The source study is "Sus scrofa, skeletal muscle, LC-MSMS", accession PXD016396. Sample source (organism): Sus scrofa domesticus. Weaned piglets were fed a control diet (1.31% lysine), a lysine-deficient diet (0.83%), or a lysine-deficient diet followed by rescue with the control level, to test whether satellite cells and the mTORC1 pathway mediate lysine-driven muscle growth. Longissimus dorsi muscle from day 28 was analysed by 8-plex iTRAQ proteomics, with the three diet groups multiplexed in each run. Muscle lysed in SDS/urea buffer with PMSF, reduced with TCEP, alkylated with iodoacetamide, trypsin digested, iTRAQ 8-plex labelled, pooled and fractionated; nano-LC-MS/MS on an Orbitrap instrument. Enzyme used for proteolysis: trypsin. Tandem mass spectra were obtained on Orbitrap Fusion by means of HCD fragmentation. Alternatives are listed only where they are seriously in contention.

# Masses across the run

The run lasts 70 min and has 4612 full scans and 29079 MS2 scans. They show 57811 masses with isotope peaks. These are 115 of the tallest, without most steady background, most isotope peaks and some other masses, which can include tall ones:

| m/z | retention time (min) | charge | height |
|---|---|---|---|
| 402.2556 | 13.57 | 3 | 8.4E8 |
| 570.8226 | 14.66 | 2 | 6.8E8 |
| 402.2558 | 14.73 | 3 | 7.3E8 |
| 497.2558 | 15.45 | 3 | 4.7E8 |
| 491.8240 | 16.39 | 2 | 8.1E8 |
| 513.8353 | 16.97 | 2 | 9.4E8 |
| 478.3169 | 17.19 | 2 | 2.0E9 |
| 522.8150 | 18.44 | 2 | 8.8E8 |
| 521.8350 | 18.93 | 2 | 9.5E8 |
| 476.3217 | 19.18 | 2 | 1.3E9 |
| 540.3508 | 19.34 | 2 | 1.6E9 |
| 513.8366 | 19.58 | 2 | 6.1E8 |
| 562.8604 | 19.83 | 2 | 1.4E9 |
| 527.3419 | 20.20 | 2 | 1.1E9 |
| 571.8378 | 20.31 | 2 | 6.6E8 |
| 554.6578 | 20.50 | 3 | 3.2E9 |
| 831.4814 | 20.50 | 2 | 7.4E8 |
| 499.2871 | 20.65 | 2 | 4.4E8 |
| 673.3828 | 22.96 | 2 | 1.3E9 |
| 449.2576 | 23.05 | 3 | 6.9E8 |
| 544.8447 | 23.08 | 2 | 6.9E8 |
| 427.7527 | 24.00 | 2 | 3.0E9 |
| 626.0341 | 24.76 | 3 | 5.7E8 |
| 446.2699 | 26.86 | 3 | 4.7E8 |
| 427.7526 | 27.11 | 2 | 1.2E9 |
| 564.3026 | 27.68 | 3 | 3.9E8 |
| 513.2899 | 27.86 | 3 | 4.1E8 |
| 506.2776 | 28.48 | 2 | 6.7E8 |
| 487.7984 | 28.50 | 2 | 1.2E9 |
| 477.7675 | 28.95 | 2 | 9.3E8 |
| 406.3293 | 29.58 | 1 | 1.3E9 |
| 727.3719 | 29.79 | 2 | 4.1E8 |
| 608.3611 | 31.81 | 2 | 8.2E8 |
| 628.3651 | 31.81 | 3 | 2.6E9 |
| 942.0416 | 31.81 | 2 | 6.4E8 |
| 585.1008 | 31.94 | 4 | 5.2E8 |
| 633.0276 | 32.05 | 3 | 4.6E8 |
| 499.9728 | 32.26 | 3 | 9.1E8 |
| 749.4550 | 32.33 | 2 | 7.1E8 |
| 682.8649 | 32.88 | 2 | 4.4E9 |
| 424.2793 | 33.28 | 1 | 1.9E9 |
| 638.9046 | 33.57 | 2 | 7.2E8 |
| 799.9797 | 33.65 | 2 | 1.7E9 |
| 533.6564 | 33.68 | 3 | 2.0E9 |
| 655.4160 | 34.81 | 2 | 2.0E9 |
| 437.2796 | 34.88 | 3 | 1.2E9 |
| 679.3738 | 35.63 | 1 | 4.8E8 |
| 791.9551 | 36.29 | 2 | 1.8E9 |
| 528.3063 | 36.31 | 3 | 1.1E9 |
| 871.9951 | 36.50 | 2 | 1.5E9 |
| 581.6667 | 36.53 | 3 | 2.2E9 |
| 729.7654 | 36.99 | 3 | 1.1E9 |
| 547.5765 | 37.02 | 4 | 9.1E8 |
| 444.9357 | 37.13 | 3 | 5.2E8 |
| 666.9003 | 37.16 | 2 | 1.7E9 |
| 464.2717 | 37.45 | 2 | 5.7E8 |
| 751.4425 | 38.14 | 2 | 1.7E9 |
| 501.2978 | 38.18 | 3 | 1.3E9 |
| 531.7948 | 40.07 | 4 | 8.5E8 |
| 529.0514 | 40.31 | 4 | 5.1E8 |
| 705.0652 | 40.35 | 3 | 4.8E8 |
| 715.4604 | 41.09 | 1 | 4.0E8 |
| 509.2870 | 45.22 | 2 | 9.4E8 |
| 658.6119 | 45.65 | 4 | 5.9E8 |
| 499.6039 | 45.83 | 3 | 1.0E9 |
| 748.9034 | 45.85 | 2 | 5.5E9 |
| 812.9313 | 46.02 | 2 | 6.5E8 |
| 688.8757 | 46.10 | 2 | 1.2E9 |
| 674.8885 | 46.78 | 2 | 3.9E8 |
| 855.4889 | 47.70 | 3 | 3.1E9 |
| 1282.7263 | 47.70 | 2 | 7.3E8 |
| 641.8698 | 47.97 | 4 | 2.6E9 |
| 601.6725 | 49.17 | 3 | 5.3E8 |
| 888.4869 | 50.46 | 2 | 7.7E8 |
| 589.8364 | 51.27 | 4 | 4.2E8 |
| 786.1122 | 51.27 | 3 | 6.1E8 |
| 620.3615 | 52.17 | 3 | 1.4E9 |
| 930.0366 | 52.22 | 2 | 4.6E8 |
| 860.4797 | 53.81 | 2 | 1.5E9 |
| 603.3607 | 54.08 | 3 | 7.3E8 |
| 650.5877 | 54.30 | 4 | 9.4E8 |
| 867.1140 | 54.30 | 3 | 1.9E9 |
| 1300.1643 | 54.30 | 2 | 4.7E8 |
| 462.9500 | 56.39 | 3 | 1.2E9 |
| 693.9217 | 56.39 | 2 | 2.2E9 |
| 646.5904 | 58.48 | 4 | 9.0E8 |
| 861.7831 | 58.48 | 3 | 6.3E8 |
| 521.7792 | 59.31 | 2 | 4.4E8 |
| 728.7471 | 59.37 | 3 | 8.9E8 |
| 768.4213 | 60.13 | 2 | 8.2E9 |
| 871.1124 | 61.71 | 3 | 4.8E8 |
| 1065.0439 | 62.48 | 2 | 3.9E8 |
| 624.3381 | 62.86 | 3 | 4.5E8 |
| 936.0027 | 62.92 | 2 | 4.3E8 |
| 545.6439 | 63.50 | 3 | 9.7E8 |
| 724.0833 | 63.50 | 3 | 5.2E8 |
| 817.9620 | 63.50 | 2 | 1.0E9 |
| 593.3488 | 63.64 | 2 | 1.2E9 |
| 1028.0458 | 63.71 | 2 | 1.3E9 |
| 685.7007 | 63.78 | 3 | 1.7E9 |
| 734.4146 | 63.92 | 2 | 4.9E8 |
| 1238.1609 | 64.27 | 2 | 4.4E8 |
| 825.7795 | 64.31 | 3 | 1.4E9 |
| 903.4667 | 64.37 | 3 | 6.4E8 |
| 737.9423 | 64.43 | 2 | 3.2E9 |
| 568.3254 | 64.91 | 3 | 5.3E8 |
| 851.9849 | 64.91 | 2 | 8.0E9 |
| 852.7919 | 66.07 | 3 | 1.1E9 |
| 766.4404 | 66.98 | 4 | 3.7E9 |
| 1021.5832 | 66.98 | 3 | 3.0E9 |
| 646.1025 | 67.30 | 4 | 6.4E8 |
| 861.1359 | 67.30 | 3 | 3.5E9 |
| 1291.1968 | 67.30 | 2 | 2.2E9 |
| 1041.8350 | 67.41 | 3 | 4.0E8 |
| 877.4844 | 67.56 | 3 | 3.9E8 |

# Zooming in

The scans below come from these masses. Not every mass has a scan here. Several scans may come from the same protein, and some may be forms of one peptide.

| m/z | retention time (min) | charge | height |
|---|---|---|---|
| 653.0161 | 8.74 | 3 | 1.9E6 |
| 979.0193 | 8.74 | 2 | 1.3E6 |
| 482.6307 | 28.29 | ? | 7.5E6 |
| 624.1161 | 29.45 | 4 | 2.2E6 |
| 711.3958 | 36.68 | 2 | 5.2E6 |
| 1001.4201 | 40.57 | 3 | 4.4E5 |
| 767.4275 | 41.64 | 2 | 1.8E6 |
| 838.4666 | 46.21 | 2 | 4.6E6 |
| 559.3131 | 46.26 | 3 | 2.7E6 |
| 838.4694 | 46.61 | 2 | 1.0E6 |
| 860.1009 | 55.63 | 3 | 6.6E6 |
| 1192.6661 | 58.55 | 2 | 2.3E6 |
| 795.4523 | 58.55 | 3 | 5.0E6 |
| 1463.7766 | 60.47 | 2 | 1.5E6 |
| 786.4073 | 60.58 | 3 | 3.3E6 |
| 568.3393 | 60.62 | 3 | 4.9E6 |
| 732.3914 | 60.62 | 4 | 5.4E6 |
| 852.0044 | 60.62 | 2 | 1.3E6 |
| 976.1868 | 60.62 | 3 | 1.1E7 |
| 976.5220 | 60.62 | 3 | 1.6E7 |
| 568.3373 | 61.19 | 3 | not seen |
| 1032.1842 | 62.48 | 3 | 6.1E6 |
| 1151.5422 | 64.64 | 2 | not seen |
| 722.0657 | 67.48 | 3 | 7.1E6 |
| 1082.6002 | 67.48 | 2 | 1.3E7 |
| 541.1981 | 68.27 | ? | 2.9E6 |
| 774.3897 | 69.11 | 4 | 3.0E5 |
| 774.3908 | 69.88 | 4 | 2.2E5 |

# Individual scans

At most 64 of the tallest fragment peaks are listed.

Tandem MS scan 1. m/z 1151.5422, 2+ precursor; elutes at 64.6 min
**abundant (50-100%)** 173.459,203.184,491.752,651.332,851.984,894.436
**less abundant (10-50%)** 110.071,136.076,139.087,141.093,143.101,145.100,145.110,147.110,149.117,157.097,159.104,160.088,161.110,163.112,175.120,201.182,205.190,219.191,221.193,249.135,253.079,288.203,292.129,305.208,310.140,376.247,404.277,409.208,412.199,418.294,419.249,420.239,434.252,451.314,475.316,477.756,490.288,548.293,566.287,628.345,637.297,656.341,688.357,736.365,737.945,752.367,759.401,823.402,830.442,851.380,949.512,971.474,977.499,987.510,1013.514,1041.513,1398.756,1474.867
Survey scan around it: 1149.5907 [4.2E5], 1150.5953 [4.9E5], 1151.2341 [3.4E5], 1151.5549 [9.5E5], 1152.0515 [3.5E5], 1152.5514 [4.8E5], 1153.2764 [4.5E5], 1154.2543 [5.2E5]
Matched peaks: none
First choice: unknown

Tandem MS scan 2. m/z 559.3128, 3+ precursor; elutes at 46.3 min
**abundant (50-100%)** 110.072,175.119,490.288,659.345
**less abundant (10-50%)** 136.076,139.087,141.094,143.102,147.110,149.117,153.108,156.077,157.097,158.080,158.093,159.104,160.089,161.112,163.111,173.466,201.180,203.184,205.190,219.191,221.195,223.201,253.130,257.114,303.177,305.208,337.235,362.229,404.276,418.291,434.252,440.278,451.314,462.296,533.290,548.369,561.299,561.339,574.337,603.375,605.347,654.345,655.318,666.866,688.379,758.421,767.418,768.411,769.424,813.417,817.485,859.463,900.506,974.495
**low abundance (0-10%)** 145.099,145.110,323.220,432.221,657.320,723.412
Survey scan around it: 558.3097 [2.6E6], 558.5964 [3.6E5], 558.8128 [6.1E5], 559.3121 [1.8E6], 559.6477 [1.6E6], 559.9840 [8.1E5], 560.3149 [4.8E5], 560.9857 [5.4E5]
Matched peaks:
158.093 → y1-17
175.119 → y1
303.177 → y2
362.229 → b1
432.221 → y3
462.296 → a2
490.288 → b2
603.375 → b3
659.345 → y5
758.421 → y6
817.485 → b5
859.463 → y7
900.506 → b6-18
974.495 → y8
First choice: [iTRAQ8plex]-GQIVDTVVQEQR 0.99
Protein: Catechol O-methyltransferase (COMT, Q99028)

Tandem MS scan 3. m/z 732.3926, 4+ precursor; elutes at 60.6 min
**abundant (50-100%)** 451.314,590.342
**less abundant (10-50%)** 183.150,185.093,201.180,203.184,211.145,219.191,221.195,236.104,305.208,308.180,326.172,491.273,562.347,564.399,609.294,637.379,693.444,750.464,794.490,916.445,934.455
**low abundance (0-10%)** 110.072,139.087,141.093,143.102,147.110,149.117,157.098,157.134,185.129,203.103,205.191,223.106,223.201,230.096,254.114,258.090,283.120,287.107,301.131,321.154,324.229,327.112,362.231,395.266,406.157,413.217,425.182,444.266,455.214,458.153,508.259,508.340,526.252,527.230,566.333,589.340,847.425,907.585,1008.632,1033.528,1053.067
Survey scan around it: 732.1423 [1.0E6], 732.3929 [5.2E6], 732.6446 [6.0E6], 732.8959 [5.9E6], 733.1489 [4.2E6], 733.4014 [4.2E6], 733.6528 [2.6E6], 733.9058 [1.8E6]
Matched peaks:
157.098 → SP-28 internal
183.150 → PL-28 internal
185.093 → SP internal
203.103 → TT internal
211.145 → PL internal
230.096 → PC[Carbamidomethyl]-28 internal
258.090 → PC[Carbamidomethyl] internal
326.172 → EVP internal
362.231 → b1
451.314 → y1
455.214 → PLDE internal
491.273 → b2
562.347 → a3
564.399 → y2
590.342 → b3
693.444 → y3
794.490 → y4
847.425 → b5
907.585 → y5
916.445 → b6-18
934.455 → b6
1008.632 → y6
1033.528 → b7
First choice: [iTRAQ8plex]-GEVPC[Carbamidomethyl]SVTTASPLDEATLTELK[iTRAQ8plex] 0.99
Protein: ATP synthase peripheral stalk subunit OSCP, mitochondrial (ATP5PO, Q2EN81)

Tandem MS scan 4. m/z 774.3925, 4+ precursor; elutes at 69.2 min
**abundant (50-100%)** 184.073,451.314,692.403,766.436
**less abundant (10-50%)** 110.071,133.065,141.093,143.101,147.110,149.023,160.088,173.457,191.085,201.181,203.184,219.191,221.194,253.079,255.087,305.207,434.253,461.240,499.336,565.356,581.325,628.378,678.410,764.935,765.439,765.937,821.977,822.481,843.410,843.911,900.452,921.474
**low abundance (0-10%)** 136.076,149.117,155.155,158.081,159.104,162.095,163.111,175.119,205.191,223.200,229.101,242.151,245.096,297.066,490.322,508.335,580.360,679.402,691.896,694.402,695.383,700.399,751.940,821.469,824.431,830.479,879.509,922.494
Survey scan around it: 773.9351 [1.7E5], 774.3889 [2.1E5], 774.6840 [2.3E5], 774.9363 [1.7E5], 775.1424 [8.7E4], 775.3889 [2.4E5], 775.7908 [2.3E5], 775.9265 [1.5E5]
Matched peaks:
110.071 → imm. H
434.253 → b1
451.314 → y1
461.240 → y5^2
580.360 → y2
581.325 → b2
695.383 → y3
824.431 → y4
843.410 → b12^2
843.911 → b12^2 13C
921.474 → y5
First choice: [iTRAQ8plex]-EFVEGTFTFHADLC[Carbamidomethyl]TLPEDEK[iTRAQ8plex] picked at isotope +1 0.90
Protein: Albumin (ALB, P08835)

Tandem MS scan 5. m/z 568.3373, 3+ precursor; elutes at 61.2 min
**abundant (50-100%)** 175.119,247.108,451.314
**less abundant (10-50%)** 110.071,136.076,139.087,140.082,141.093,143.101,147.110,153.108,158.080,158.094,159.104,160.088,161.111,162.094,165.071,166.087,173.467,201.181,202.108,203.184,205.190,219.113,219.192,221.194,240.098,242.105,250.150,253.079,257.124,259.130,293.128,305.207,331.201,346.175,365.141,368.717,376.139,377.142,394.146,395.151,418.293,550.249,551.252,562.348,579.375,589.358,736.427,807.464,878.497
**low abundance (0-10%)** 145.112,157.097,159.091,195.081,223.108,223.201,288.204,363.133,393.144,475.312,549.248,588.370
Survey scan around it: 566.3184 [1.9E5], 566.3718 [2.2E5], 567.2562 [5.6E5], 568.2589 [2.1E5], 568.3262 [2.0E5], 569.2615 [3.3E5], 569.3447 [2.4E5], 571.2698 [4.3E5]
Matched peaks:
418.293 → b1
451.314 → y1
475.312 → b2
562.348 → y2-17
579.375 → y2
589.358 → b3
736.427 → b4
807.464 → b5
878.497 → b6
First choice: [iTRAQ8plex]-LGNFAAFVQK[iTRAQ8plex] 0.99
Protein: Albumin (ALB, P08835)

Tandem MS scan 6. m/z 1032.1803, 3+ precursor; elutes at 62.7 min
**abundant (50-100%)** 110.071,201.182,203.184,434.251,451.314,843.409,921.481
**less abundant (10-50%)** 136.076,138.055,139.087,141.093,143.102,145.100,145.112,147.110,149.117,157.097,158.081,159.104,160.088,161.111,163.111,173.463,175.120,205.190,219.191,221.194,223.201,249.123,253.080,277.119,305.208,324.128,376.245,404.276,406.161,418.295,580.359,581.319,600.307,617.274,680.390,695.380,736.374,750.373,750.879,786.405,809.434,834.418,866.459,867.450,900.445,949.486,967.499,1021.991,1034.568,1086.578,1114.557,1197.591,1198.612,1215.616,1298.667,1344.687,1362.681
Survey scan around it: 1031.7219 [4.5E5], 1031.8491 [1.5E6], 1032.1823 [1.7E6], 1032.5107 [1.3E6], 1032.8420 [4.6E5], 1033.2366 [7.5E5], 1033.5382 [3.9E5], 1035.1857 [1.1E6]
Matched peaks:
110.071 → imm. H
249.123 → TF internal
324.128 → HAD internal
434.251 → b1
451.314 → y1
580.359 → y2
581.319 → b2
680.390 → b3
695.380 → y3
750.373 → b10^2
750.879 → b10^2 13C
809.434 → b4
843.409 → b12^2
866.459 → b5
921.481 → y5
949.486 → b6-18
967.499 → b6
1034.568 → y6
1086.578 → a7
1114.557 → b7
1197.591 → b8-18
1215.616 → b8
1344.687 → b9-18
1362.681 → b9
First choice: [iTRAQ8plex]-EFVEGTFTFHADLC[Carbamidomethyl]TLPEDEK[iTRAQ8plex] picked at isotope +1 0.99
Protein: Albumin (ALB, P08835)

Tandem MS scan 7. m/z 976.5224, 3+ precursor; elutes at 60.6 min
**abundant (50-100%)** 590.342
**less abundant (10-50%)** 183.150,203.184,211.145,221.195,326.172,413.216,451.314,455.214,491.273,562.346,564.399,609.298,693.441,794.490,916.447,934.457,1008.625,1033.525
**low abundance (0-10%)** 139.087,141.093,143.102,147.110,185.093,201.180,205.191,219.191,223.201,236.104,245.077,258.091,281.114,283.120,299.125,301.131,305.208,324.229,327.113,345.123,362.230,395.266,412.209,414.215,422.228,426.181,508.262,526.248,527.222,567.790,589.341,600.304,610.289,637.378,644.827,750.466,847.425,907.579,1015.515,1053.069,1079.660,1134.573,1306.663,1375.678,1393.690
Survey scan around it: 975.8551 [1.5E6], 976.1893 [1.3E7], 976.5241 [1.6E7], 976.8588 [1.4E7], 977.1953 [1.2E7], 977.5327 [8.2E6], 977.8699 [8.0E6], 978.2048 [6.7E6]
Matched peaks:
183.150 → PL-28 internal
185.093 → SP internal
211.145 → PL internal
245.077 → DE internal
258.091 → PC[Carbamidomethyl] internal
326.172 → EVP internal
327.113 → PC[Carbamidomethyl]S-18 internal
345.123 → PC[Carbamidomethyl]S internal
362.230 → b1
451.314 → y1
455.214 → PLDE internal
491.273 → b2
526.248 → PLDEA internal
562.346 → a3
564.399 → y2
590.342 → b3
693.441 → y3
794.490 → y4
847.425 → b5
907.579 → y5
916.447 → b6-18
934.457 → b6
1008.625 → y6
1015.515 → b7-18
1033.525 → b7
1079.660 → y7
1134.573 → b8
1306.663 → b10
1375.678 → b11-18
1393.690 → b11
First choice: [iTRAQ8plex]-GEVPC[Carbamidomethyl]SVTTASPLDEATLTELK[iTRAQ8plex] picked at isotope +1 0.99
Protein: ATP synthase peripheral stalk subunit OSCP, mitochondrial (ATP5PO, Q2EN81)

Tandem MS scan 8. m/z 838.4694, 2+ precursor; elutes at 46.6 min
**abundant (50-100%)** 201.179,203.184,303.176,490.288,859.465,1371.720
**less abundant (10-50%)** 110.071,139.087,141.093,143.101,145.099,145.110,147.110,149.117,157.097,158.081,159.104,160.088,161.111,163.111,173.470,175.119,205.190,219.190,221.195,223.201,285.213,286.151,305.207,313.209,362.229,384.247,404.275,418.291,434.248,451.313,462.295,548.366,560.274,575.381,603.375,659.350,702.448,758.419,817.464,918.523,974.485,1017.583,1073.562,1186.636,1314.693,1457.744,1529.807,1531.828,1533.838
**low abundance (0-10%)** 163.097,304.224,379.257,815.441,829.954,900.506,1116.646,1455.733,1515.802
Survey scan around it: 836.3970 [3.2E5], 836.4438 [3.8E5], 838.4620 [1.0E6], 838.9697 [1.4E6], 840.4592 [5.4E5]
The same neutral mass as scan 2, in a different charge state and at about the same time. Recurring here: scan 2's b2, b3, y1, y2, y5, y6, y7 and y8.
Matched peaks:
175.119 → y1
286.151 → y2-17
303.176 → y2
362.229 → b1
462.295 → a2
490.288 → b2
560.274 → y4
575.381 → a3
603.375 → b3
659.350 → y5
702.448 → b4
758.419 → y6
817.464 → b5
829.954 → p-17^2
859.465 → y7
900.506 → b6-18
918.523 → b6
974.485 → y8
1017.583 → b7
1073.562 → y9
1116.646 → b8
1186.636 → y10
1314.693 → y11
First choice: [iTRAQ8plex]-GQIVDTVVQEQR 0.99
Protein: Catechol O-methyltransferase (COMT, Q99028)

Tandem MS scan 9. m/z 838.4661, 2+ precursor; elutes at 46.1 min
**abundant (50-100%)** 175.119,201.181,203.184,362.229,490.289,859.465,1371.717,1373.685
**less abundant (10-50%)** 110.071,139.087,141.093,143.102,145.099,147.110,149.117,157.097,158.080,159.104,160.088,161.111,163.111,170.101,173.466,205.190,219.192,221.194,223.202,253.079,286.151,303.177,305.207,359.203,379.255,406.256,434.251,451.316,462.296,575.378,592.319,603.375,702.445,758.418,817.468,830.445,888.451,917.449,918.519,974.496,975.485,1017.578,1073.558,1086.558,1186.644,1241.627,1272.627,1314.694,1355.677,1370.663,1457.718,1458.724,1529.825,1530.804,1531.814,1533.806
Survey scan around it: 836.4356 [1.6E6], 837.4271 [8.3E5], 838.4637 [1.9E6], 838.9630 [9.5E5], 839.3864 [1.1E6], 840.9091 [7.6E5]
Same neutral mass as scan 2, in a different charge state and at about the same time. The peaks in common include that scan's b2, b3, b5, y1, y2, y6, y7 and y8.
Matched peaks:
175.119 → y1
286.151 → y2-17
303.177 → y2
362.229 → b1
462.296 → a2
490.289 → b2
575.378 → a3
603.375 → b3
702.445 → b4
758.418 → y6
817.468 → b5
859.465 → y7
918.519 → b6
974.496 → y8
1017.578 → b7
1073.558 → y9
1186.644 → y10
1314.694 → y11
First choice: [iTRAQ8plex]-GQIVDTVVQEQR 0.99
Protein: Catechol O-methyltransferase (COMT, Q99028)

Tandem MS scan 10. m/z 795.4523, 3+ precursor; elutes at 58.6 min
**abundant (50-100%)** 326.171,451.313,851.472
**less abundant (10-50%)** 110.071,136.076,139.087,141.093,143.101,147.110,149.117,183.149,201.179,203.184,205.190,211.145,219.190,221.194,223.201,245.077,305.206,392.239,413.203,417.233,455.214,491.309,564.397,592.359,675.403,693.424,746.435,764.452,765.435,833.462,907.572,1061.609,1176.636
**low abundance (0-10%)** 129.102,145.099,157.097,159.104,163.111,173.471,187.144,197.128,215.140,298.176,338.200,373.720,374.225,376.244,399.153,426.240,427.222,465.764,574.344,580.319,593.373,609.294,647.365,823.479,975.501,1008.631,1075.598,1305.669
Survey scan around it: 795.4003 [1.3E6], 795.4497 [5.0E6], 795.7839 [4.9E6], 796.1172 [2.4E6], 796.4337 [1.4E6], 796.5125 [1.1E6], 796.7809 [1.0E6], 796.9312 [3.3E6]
Against scan 3, the neutral mass is about 542.21 Da lighter. Recurring here: scan 3's y1, y2, y5 and y6. Shifted by that mass: scan 3's b6 to 392.239 (b1 here), b7 to 491.309 (b2 here).
Matched peaks:
183.149 → PL-28 internal
187.144 → TL-28 internal
197.128 → TL-18 internal
211.145 → PL internal
215.140 → TL internal
245.077 → DE internal
298.176 → SPL internal
326.171 → PLD internal
392.239 → b1
413.203 → SPLD internal
451.313 → y1
455.214 → PLDE internal
491.309 → b2
564.397 → y2
574.344 → b3-18
592.359 → b3
675.403 → b4-18
746.435 → b5-18
764.452 → b5
823.479 → a6
833.462 → b6-18
851.472 → b6
907.572 → y5
1008.631 → y6
1061.609 → b8
1176.636 → b9
1305.669 → b10
First choice: [iTRAQ8plex]-SVTTASPLDEATLTELK[iTRAQ8plex] 0.99
Protein: ATP synthase peripheral stalk subunit OSCP, mitochondrial (ATP5PO, Q2EN81)

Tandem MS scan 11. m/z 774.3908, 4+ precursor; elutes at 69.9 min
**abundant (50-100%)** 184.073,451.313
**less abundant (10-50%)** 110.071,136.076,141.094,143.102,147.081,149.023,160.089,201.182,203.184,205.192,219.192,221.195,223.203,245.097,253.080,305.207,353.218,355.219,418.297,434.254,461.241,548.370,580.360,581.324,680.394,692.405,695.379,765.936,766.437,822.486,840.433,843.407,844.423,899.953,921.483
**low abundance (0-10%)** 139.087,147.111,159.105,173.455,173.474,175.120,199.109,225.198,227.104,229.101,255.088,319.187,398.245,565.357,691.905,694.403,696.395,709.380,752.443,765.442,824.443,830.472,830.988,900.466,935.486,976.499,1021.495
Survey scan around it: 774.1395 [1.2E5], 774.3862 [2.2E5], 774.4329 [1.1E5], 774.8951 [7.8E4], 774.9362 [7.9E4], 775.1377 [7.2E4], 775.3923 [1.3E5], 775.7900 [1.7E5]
Matched peaks:
110.071 → imm. H
434.254 → b1
451.313 → y1
461.241 → y5^2
580.360 → y2
581.324 → b2
680.394 → b3
695.379 → y3
824.443 → y4
843.407 → b12^2
899.953 → b13^2
921.483 → y5
1021.495 → b15-18^2
First choice: [iTRAQ8plex]-EFVEGTFTFHADLC[Carbamidomethyl]TLPEDEK[iTRAQ8plex] picked at isotope +1 0.99
Protein: Albumin (ALB, P08835)

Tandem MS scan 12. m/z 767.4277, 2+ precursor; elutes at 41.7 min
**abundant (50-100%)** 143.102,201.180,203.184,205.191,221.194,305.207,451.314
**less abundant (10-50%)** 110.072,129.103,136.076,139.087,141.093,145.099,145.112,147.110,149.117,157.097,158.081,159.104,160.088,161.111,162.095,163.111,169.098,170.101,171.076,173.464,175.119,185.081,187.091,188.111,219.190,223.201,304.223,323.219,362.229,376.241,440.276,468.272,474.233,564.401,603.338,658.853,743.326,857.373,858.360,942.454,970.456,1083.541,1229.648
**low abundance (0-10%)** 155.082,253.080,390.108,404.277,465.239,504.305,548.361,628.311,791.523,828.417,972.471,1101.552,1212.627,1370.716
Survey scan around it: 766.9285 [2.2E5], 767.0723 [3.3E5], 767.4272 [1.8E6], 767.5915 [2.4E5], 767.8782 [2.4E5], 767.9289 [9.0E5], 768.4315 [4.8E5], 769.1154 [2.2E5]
Matched peaks:
136.076 → imm. Y
390.108 → C[Carbamidomethyl]DN internal
440.276 → a1
451.314 → y1
468.272 → b1
564.401 → y2
628.311 → b2
743.326 → b3
791.523 → y4
857.373 → b4
970.456 → b5
1083.541 → b6
First choice: [iTRAQ8plex]-YC[Carbamidomethyl]DNLLK[iTRAQ8plex] 0.98
Protein: Cullin-2 (A0A8D1D4E0)

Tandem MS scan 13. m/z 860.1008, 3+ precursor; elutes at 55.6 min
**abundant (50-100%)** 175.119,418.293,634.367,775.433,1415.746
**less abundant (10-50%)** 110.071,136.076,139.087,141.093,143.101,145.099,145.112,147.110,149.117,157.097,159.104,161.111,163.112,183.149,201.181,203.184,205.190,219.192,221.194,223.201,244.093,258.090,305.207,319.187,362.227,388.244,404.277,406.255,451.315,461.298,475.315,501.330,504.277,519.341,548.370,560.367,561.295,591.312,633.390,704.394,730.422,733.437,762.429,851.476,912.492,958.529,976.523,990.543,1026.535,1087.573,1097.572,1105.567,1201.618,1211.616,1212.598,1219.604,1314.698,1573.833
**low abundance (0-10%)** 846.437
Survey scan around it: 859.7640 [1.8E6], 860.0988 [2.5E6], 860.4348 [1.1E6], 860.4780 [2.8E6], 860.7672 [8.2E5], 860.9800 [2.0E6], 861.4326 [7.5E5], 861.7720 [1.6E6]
Matched peaks:
110.071 → imm. H
175.119 → y1
244.093 → QD internal
418.293 → b1
501.330 → b2-18
504.277 → y4
519.341 → b2
591.312 → y5
634.367 → b3
704.394 → y6
733.437 → b4
775.433 → y7
912.492 → y8
958.529 → b6-18
976.523 → b6
1026.535 → y9
1087.573 → b7-18
1097.572 → y10
1105.567 → b7
1201.618 → b8-18
1211.616 → y11
1219.604 → b8
First choice: [iTRAQ8plex]-LTDVQDENFNANHALSSLER picked at isotope +1 0.95
Protein: Laminin subunit beta-2 (LAMB2, A0A8D0Q8X1)

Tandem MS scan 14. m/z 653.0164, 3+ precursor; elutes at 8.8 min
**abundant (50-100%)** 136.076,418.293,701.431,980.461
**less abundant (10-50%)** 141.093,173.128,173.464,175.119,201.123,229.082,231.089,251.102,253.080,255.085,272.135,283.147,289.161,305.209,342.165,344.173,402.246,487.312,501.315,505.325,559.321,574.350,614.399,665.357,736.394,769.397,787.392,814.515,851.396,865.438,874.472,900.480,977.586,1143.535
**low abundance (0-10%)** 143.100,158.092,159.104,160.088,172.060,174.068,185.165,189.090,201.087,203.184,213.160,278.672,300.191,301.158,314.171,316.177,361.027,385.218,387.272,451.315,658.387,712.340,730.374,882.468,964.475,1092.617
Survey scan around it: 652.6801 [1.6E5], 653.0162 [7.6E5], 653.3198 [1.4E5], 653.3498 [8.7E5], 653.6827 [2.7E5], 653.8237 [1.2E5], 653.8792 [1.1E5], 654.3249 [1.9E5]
Matched peaks:
136.076 → imm. Y
158.092 → y1-17
173.128 → LS-28 internal
175.119 → y1
185.165 → LV-28 internal
201.087 → AE internal
201.123 → LS internal
213.160 → LV internal
272.135 → y2-17
289.161 → y2
300.191 → SLV internal
385.218 → y3-17
402.246 → y3
418.293 → b1
487.312 → b2-18
501.315 → y4
505.325 → b2
614.399 → y5
665.357 → b3
701.431 → y6
736.394 → b4
814.515 → y7
865.438 → b5
977.586 → y8
980.461 → b6
1092.617 → y9
1143.535 → b7
First choice: [iTRAQ8plex]-LSC[Carbamidomethyl]AEDYLSLVLNR 0.99
Protein: Albumin (ALB, P08835)

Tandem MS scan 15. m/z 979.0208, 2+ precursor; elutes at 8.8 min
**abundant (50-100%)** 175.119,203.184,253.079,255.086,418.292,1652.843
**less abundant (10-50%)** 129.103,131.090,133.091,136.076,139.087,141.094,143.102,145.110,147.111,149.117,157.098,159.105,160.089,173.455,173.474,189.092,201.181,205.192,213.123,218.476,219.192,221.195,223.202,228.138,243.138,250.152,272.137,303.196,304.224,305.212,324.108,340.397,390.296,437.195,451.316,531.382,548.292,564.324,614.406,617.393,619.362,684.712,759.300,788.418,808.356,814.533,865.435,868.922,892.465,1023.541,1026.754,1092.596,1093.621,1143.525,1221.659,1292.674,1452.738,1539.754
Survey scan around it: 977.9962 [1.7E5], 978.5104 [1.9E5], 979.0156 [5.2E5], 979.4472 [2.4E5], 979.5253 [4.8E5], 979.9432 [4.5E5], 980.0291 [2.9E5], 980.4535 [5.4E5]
Same neutral mass as scan 14, in a different charge state and at about the same time. Recurring here: that scan's b1, b5, b7, y1, y5 and y9.
Matched peaks:
136.076 → imm. Y
175.119 → y1
272.137 → y2-17
305.212 → intact tag
390.296 → a1
418.292 → b1
614.406 → y5
865.435 → b5
1092.596 → y9
1143.525 → b7
1221.659 → y10
1292.674 → y11
1452.738 → y12
1539.754 → y13
First choice: [iTRAQ8plex]-LSC[Carbamidomethyl]AEDYLSLVLNR 0.99
Protein: Albumin (ALB, P08835)

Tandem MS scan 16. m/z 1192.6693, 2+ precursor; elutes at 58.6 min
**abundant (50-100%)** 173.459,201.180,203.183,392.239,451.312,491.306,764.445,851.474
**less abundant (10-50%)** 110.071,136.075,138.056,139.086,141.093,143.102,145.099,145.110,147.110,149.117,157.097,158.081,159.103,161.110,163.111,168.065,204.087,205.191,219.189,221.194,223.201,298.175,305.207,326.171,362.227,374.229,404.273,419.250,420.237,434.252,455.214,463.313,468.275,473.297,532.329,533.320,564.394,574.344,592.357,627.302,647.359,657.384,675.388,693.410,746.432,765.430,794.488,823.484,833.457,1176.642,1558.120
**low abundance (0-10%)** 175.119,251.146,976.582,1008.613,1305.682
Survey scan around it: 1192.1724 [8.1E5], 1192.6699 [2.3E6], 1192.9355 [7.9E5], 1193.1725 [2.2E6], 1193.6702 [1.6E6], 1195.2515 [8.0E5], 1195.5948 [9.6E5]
The same neutral mass as scan 10, at another charge and at about the same time. The peaks in common include scan 10's b3, b5, b6, b9, b10, y1, y2 and y6.
Matched peaks:
298.175 → SPL internal
326.171 → PLD internal
392.239 → b1
451.312 → y1
455.214 → PLDE internal
463.313 → a2
473.297 → b2-18
491.306 → b2
564.394 → y2
574.344 → b3-18
592.357 → b3
675.388 → b4-18
693.410 → b4
746.432 → b5-18
764.445 → b5
794.488 → y4
833.457 → b6-18
851.474 → b6
1008.613 → y6
1176.642 → b9
1305.682 → b10
First choice: [iTRAQ8plex]-SVTTASPLDEATLTELK[iTRAQ8plex] 0.99
Protein: ATP synthase peripheral stalk subunit OSCP, mitochondrial (ATP5PO, Q2EN81)

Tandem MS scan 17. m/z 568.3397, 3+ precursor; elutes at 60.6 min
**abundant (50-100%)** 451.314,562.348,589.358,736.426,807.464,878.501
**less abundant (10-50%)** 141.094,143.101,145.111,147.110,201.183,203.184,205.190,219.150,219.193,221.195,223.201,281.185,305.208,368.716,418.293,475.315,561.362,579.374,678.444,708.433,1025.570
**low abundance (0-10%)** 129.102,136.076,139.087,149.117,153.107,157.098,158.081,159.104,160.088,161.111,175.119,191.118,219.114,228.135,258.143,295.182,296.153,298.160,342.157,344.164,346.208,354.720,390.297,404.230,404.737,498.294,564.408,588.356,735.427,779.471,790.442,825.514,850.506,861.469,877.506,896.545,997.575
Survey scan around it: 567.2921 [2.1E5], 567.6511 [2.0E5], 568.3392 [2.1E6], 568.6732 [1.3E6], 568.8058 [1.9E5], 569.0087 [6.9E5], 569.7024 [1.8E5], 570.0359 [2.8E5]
The same precursor as scan 5. The peaks in common include scan 5's b1, b2, b3, b4, b5, b6, y1 and y2.
Matched peaks:
191.118 → FA-28 internal
219.114 → FA internal
228.135 → VQ internal
390.297 → a1
418.293 → b1
451.314 → y1
475.315 → b2
561.362 → a3
579.374 → y2
589.358 → b3
678.444 → y3
708.433 → a4
736.426 → b4
779.471 → a5
790.442 → b5-17
807.464 → b5
825.514 → y4
850.506 → a6
861.469 → b6-17
878.501 → b6
896.545 → y5
997.575 → a7
1025.570 → b7
First choice: [iTRAQ8plex]-LGNFAAFVQK[iTRAQ8plex] 0.99
Protein: Albumin (ALB, P08835)

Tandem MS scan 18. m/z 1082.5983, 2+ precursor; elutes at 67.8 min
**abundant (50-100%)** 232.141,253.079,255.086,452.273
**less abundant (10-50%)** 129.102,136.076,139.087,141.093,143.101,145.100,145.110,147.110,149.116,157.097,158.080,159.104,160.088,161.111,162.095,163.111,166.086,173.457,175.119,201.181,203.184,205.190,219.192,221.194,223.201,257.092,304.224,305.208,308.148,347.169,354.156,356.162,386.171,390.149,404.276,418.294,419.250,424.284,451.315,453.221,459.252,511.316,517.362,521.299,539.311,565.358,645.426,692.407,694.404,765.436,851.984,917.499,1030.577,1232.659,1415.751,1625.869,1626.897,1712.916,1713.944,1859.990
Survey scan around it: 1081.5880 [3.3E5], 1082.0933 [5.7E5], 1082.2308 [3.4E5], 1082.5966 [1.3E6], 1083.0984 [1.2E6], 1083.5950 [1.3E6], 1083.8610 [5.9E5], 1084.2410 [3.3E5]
Matched peaks:
175.119 → y1
232.141 → y2
347.169 → y3
424.284 → a1
452.273 → b1
511.316 → a2
521.299 → b2-18
539.311 → b2
1415.751 → y13
1625.869 → y15
1712.916 → y16
First choice: [iTRAQ8plex]-FSPLTSNLINLLAEN[Deamidated]GR 0.70; alternatively anything else 0.30
Protein: ATP synthase peripheral stalk subunit OSCP, mitochondrial (ATP5PO, Q2EN81), if the peptide is right

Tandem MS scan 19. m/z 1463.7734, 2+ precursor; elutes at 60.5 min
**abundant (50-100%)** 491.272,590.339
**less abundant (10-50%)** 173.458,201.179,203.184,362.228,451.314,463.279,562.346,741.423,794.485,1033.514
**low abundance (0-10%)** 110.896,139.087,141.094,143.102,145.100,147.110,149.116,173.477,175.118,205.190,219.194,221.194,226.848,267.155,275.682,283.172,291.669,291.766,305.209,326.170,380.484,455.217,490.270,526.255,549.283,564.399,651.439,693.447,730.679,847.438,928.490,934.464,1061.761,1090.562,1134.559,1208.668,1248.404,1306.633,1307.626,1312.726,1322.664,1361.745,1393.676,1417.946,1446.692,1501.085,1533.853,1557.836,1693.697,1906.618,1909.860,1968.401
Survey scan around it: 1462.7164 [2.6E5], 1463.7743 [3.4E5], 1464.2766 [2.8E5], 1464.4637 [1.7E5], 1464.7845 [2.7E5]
The same neutral mass as scan 3, in a different charge state and at about the same time. Recurring here: that scan's b3, b5, b6, b7, y1, y2, y3 and y4.
Matched peaks:
305.209 → intact tag
326.170 → EVP internal
362.228 → b1
451.314 → y1
463.279 → a2
491.272 → b2
562.346 → a3
564.399 → y2
590.339 → b3
693.447 → y3
794.485 → y4
847.438 → b5
934.464 → b6
1033.514 → b7
1134.559 → b8
1208.668 → y8
1306.633 → b10
1307.626 → b10 13C
1393.676 → b11
1533.853 → y11
First choice: [iTRAQ8plex]-GEVPC[Carbamidomethyl]SVTTASPLDEATLTELK[iTRAQ8plex] 0.99
Protein: ATP synthase peripheral stalk subunit OSCP, mitochondrial (ATP5PO, Q2EN81)

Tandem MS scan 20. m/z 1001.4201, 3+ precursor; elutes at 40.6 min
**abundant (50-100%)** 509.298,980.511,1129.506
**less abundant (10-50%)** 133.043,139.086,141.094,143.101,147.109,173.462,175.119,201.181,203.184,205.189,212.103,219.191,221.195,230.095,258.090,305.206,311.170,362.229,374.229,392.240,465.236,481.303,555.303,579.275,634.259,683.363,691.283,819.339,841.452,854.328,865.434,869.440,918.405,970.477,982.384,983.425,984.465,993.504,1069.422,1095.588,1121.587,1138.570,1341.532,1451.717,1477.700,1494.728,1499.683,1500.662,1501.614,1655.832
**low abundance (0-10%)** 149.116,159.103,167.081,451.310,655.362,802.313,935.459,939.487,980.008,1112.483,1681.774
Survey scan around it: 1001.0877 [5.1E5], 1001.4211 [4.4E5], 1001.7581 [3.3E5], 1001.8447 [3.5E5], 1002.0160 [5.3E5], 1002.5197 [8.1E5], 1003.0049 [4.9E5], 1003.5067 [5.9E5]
Matched peaks:
133.043 → imm. C(cam)
175.119 → y1
311.170 → PNV internal
465.236 → b1
579.275 → b2
634.259 → y5
691.283 → y6
802.313 → y7-17
819.339 → y7
854.328 → b4
918.405 → y8
982.384 → b5
1069.422 → b6
1112.483 → y10-17
1129.506 → y10
1341.532 → b9
1499.683 → y13
First choice: [iTRAQ8plex]-C[Carbamidomethyl]NC[Carbamidomethyl]DQSSGQC[Carbamidomethyl]PC[Carbamidomethyl]LPNVQGPSC[Carbamidomethyl]DR picked at isotope +2 0.99
Protein: Laminin subunit beta-2 (LAMB2, A0A8D0Q8X1)

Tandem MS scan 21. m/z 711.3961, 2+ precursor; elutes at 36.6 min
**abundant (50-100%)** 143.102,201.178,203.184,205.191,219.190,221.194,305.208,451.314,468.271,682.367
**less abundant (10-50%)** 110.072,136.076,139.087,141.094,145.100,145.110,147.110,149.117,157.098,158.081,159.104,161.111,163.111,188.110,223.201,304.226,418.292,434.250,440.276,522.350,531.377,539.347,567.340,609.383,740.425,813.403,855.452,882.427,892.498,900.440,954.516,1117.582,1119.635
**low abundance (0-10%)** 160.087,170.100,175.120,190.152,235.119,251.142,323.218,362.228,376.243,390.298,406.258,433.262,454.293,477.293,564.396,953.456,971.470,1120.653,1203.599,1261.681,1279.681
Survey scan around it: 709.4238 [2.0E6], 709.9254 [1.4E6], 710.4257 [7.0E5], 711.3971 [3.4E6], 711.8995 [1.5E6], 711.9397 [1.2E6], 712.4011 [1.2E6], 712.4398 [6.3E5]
Matched peaks:
136.076 → imm. Y
305.208 → intact tag
440.276 → a1
451.314 → y1
468.271 → b1
522.350 → y2
539.347 → a2
567.340 → b2
609.383 → y3
682.367 → b3
740.425 → y4
813.403 → b4
855.452 → y5
882.427 → b5-18
900.440 → b5
953.456 → b6-18
954.516 → y6
971.470 → b6
First choice: [iTRAQ8plex]-YVDMSAK[iTRAQ8plex] 0.99
Protein: ATP synthase peripheral stalk subunit OSCP, mitochondrial (ATP5PO, Q2EN81)

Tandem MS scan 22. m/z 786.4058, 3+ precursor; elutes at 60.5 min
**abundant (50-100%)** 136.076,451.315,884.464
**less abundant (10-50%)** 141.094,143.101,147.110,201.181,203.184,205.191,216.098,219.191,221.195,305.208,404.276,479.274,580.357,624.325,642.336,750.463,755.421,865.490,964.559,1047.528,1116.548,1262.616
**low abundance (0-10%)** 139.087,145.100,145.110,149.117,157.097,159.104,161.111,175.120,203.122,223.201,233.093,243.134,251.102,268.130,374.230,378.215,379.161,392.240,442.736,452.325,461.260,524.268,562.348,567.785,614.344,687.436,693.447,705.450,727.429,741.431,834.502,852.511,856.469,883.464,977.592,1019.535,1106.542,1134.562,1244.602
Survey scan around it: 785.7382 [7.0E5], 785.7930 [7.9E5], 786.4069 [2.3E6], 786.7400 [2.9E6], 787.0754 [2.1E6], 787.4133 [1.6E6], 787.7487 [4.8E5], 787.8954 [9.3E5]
Matched peaks:
136.076 → imm. Y
216.098 → SQ internal
233.093 → SY-18 internal
243.134 → LE internal
251.102 → SY internal
379.161 → YSQ internal
392.240 → b1
451.315 → y1
461.260 → b2-18
479.274 → b2
562.348 → y2-18
580.357 → y2
614.344 → a3
624.325 → b3-18
642.336 → b3
693.447 → y3
727.429 → a4
750.463 → y4
755.421 → b4
856.469 → a5
865.490 → y5
884.464 → b5
964.559 → y6
1019.535 → a6
1047.528 → b6
1116.548 → b7-18
1134.562 → b7
1244.602 → b8-18
1262.616 → b8
First choice: [iTRAQ8plex]-SSYLEYSQMVDGLEK[iTRAQ8plex] 0.99
Protein: Catechol O-methyltransferase (COMT, Q99028)

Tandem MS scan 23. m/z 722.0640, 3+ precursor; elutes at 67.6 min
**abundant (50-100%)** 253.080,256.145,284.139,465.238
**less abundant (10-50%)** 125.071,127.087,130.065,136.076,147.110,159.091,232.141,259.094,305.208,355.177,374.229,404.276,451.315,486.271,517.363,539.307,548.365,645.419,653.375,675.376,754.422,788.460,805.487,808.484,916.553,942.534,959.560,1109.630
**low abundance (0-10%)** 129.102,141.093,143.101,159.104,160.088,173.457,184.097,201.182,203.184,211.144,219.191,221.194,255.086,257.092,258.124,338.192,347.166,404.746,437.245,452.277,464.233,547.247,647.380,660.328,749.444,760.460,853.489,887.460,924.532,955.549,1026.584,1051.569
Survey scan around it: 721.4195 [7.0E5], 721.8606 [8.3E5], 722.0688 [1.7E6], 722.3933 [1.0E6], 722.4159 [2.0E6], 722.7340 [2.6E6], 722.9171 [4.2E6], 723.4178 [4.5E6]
Matched peaks:
232.141 → y2
347.166 → y3
452.277 → b1
539.307 → b2
547.247 → y5
660.328 → y6
749.444 → b4
887.460 → y8
1051.569 → b7
First choice: [iTRAQ8plex]-FSPLTSNLINLLAEN[Deamidated]GR 0.80; alternatively anything else 0.20
Protein: ATP synthase peripheral stalk subunit OSCP, mitochondrial (ATP5PO, Q2EN81), if the peptide is right

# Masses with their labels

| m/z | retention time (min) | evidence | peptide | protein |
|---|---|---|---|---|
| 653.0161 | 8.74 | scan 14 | [iTRAQ8plex]-LSC[Carbamidomethyl]AEDYLSLVLNR | ALB |
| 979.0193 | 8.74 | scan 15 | [iTRAQ8plex]-LSC[Carbamidomethyl]AEDYLSLVLNR | ALB |
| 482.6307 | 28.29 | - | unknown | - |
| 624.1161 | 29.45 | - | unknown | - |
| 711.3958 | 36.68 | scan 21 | [iTRAQ8plex]-YVDMSAK[iTRAQ8plex] | ATP5PO |
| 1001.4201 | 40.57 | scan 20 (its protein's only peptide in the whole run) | [iTRAQ8plex]-C[Carbamidomethyl]NC[Carbamidomethyl]DQSSGQC[Carbamidomethyl]PC[Carbamidomethyl]LPNVQGPSC[Carbamidomethyl]DR picked at isotope +2 | LAMB2 (rests on one peptide) |
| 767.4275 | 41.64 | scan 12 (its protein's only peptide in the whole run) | [iTRAQ8plex]-YC[Carbamidomethyl]DNLLK[iTRAQ8plex] | Cullin-2 (A0A8D1D4E0) (rests on one peptide) |
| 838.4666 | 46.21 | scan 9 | [iTRAQ8plex]-GQIVDTVVQEQR | COMT |
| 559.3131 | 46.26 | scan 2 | [iTRAQ8plex]-GQIVDTVVQEQR | COMT |
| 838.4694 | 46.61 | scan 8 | [iTRAQ8plex]-GQIVDTVVQEQR | COMT |
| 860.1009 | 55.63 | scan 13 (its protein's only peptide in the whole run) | [iTRAQ8plex]-LTDVQDENFNANHALSSLER picked at isotope +1 | LAMB2 (rests on one peptide) |
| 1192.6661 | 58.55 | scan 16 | [iTRAQ8plex]-SVTTASPLDEATLTELK[iTRAQ8plex] | ATP5PO |
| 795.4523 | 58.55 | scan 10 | [iTRAQ8plex]-SVTTASPLDEATLTELK[iTRAQ8plex] | ATP5PO |
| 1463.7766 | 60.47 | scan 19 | [iTRAQ8plex]-GEVPC[Carbamidomethyl]SVTTASPLDEATLTELK[iTRAQ8plex] | ATP5PO |
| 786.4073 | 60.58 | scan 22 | [iTRAQ8plex]-SSYLEYSQMVDGLEK[iTRAQ8plex] | COMT |
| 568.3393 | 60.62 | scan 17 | [iTRAQ8plex]-LGNFAAFVQK[iTRAQ8plex] | ALB |
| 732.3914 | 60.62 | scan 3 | [iTRAQ8plex]-GEVPC[Carbamidomethyl]SVTTASPLDEATLTELK[iTRAQ8plex] | ATP5PO |
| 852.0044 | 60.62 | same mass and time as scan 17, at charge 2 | [iTRAQ8plex]-LGNFAAFVQK[iTRAQ8plex] | ALB |
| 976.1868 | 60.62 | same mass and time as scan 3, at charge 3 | [iTRAQ8plex]-GEVPC[Carbamidomethyl]SVTTASPLDEATLTELK[iTRAQ8plex] | ATP5PO |
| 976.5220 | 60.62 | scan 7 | [iTRAQ8plex]-GEVPC[Carbamidomethyl]SVTTASPLDEATLTELK[iTRAQ8plex] picked at isotope +1 | ATP5PO |
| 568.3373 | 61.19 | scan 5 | [iTRAQ8plex]-LGNFAAFVQK[iTRAQ8plex] | ALB |
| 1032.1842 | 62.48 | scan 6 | [iTRAQ8plex]-EFVEGTFTFHADLC[Carbamidomethyl]TLPEDEK[iTRAQ8plex] picked at isotope +1 | ALB |
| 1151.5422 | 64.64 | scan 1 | unknown | - |
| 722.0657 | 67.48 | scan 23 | [iTRAQ8plex]-FSPLTSNLINLLAEN[Deamidated]GR (uncertain) | ATP5PO, if the peptide is right |
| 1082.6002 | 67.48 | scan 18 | [iTRAQ8plex]-FSPLTSNLINLLAEN[Deamidated]GR (uncertain) | ATP5PO, if the peptide is right |
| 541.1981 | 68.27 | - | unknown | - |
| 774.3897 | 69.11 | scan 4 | [iTRAQ8plex]-EFVEGTFTFHADLC[Carbamidomethyl]TLPEDEK[iTRAQ8plex] picked at isotope +1 | ALB |
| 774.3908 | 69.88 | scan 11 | [iTRAQ8plex]-EFVEGTFTFHADLC[Carbamidomethyl]TLPEDEK[iTRAQ8plex] picked at isotope +1 | ALB |

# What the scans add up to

- Scans 2, 8, 9 and 22: 2 peptides of Catechol O-methyltransferase (COMT, Q99028). These scans cover residues 12-23 and 160-174 of its 186 residues.
- Scans 3, 7, 10, 16, 19 and 21: 3 peptides of ATP synthase peripheral stalk subunit OSCP, mitochondrial (ATP5PO, Q2EN81). These scans cover residues 137-158 and 193-199 of its 213 residues. Scans 18 and 23 may belong here too.
- Scans 4, 5, 6, 11, 14, 15 and 17: 3 peptides of Albumin (ALB, P08835). These scans cover residues 469-482, 524-544 and 571-580 of its 607 residues.
- Scans 13 and 20: 2 peptides of Laminin subunit beta-2 (LAMB2, A0A8D0Q8X1). These scans cover residues 1144-1166 and 1371-1390 of its 1886 residues.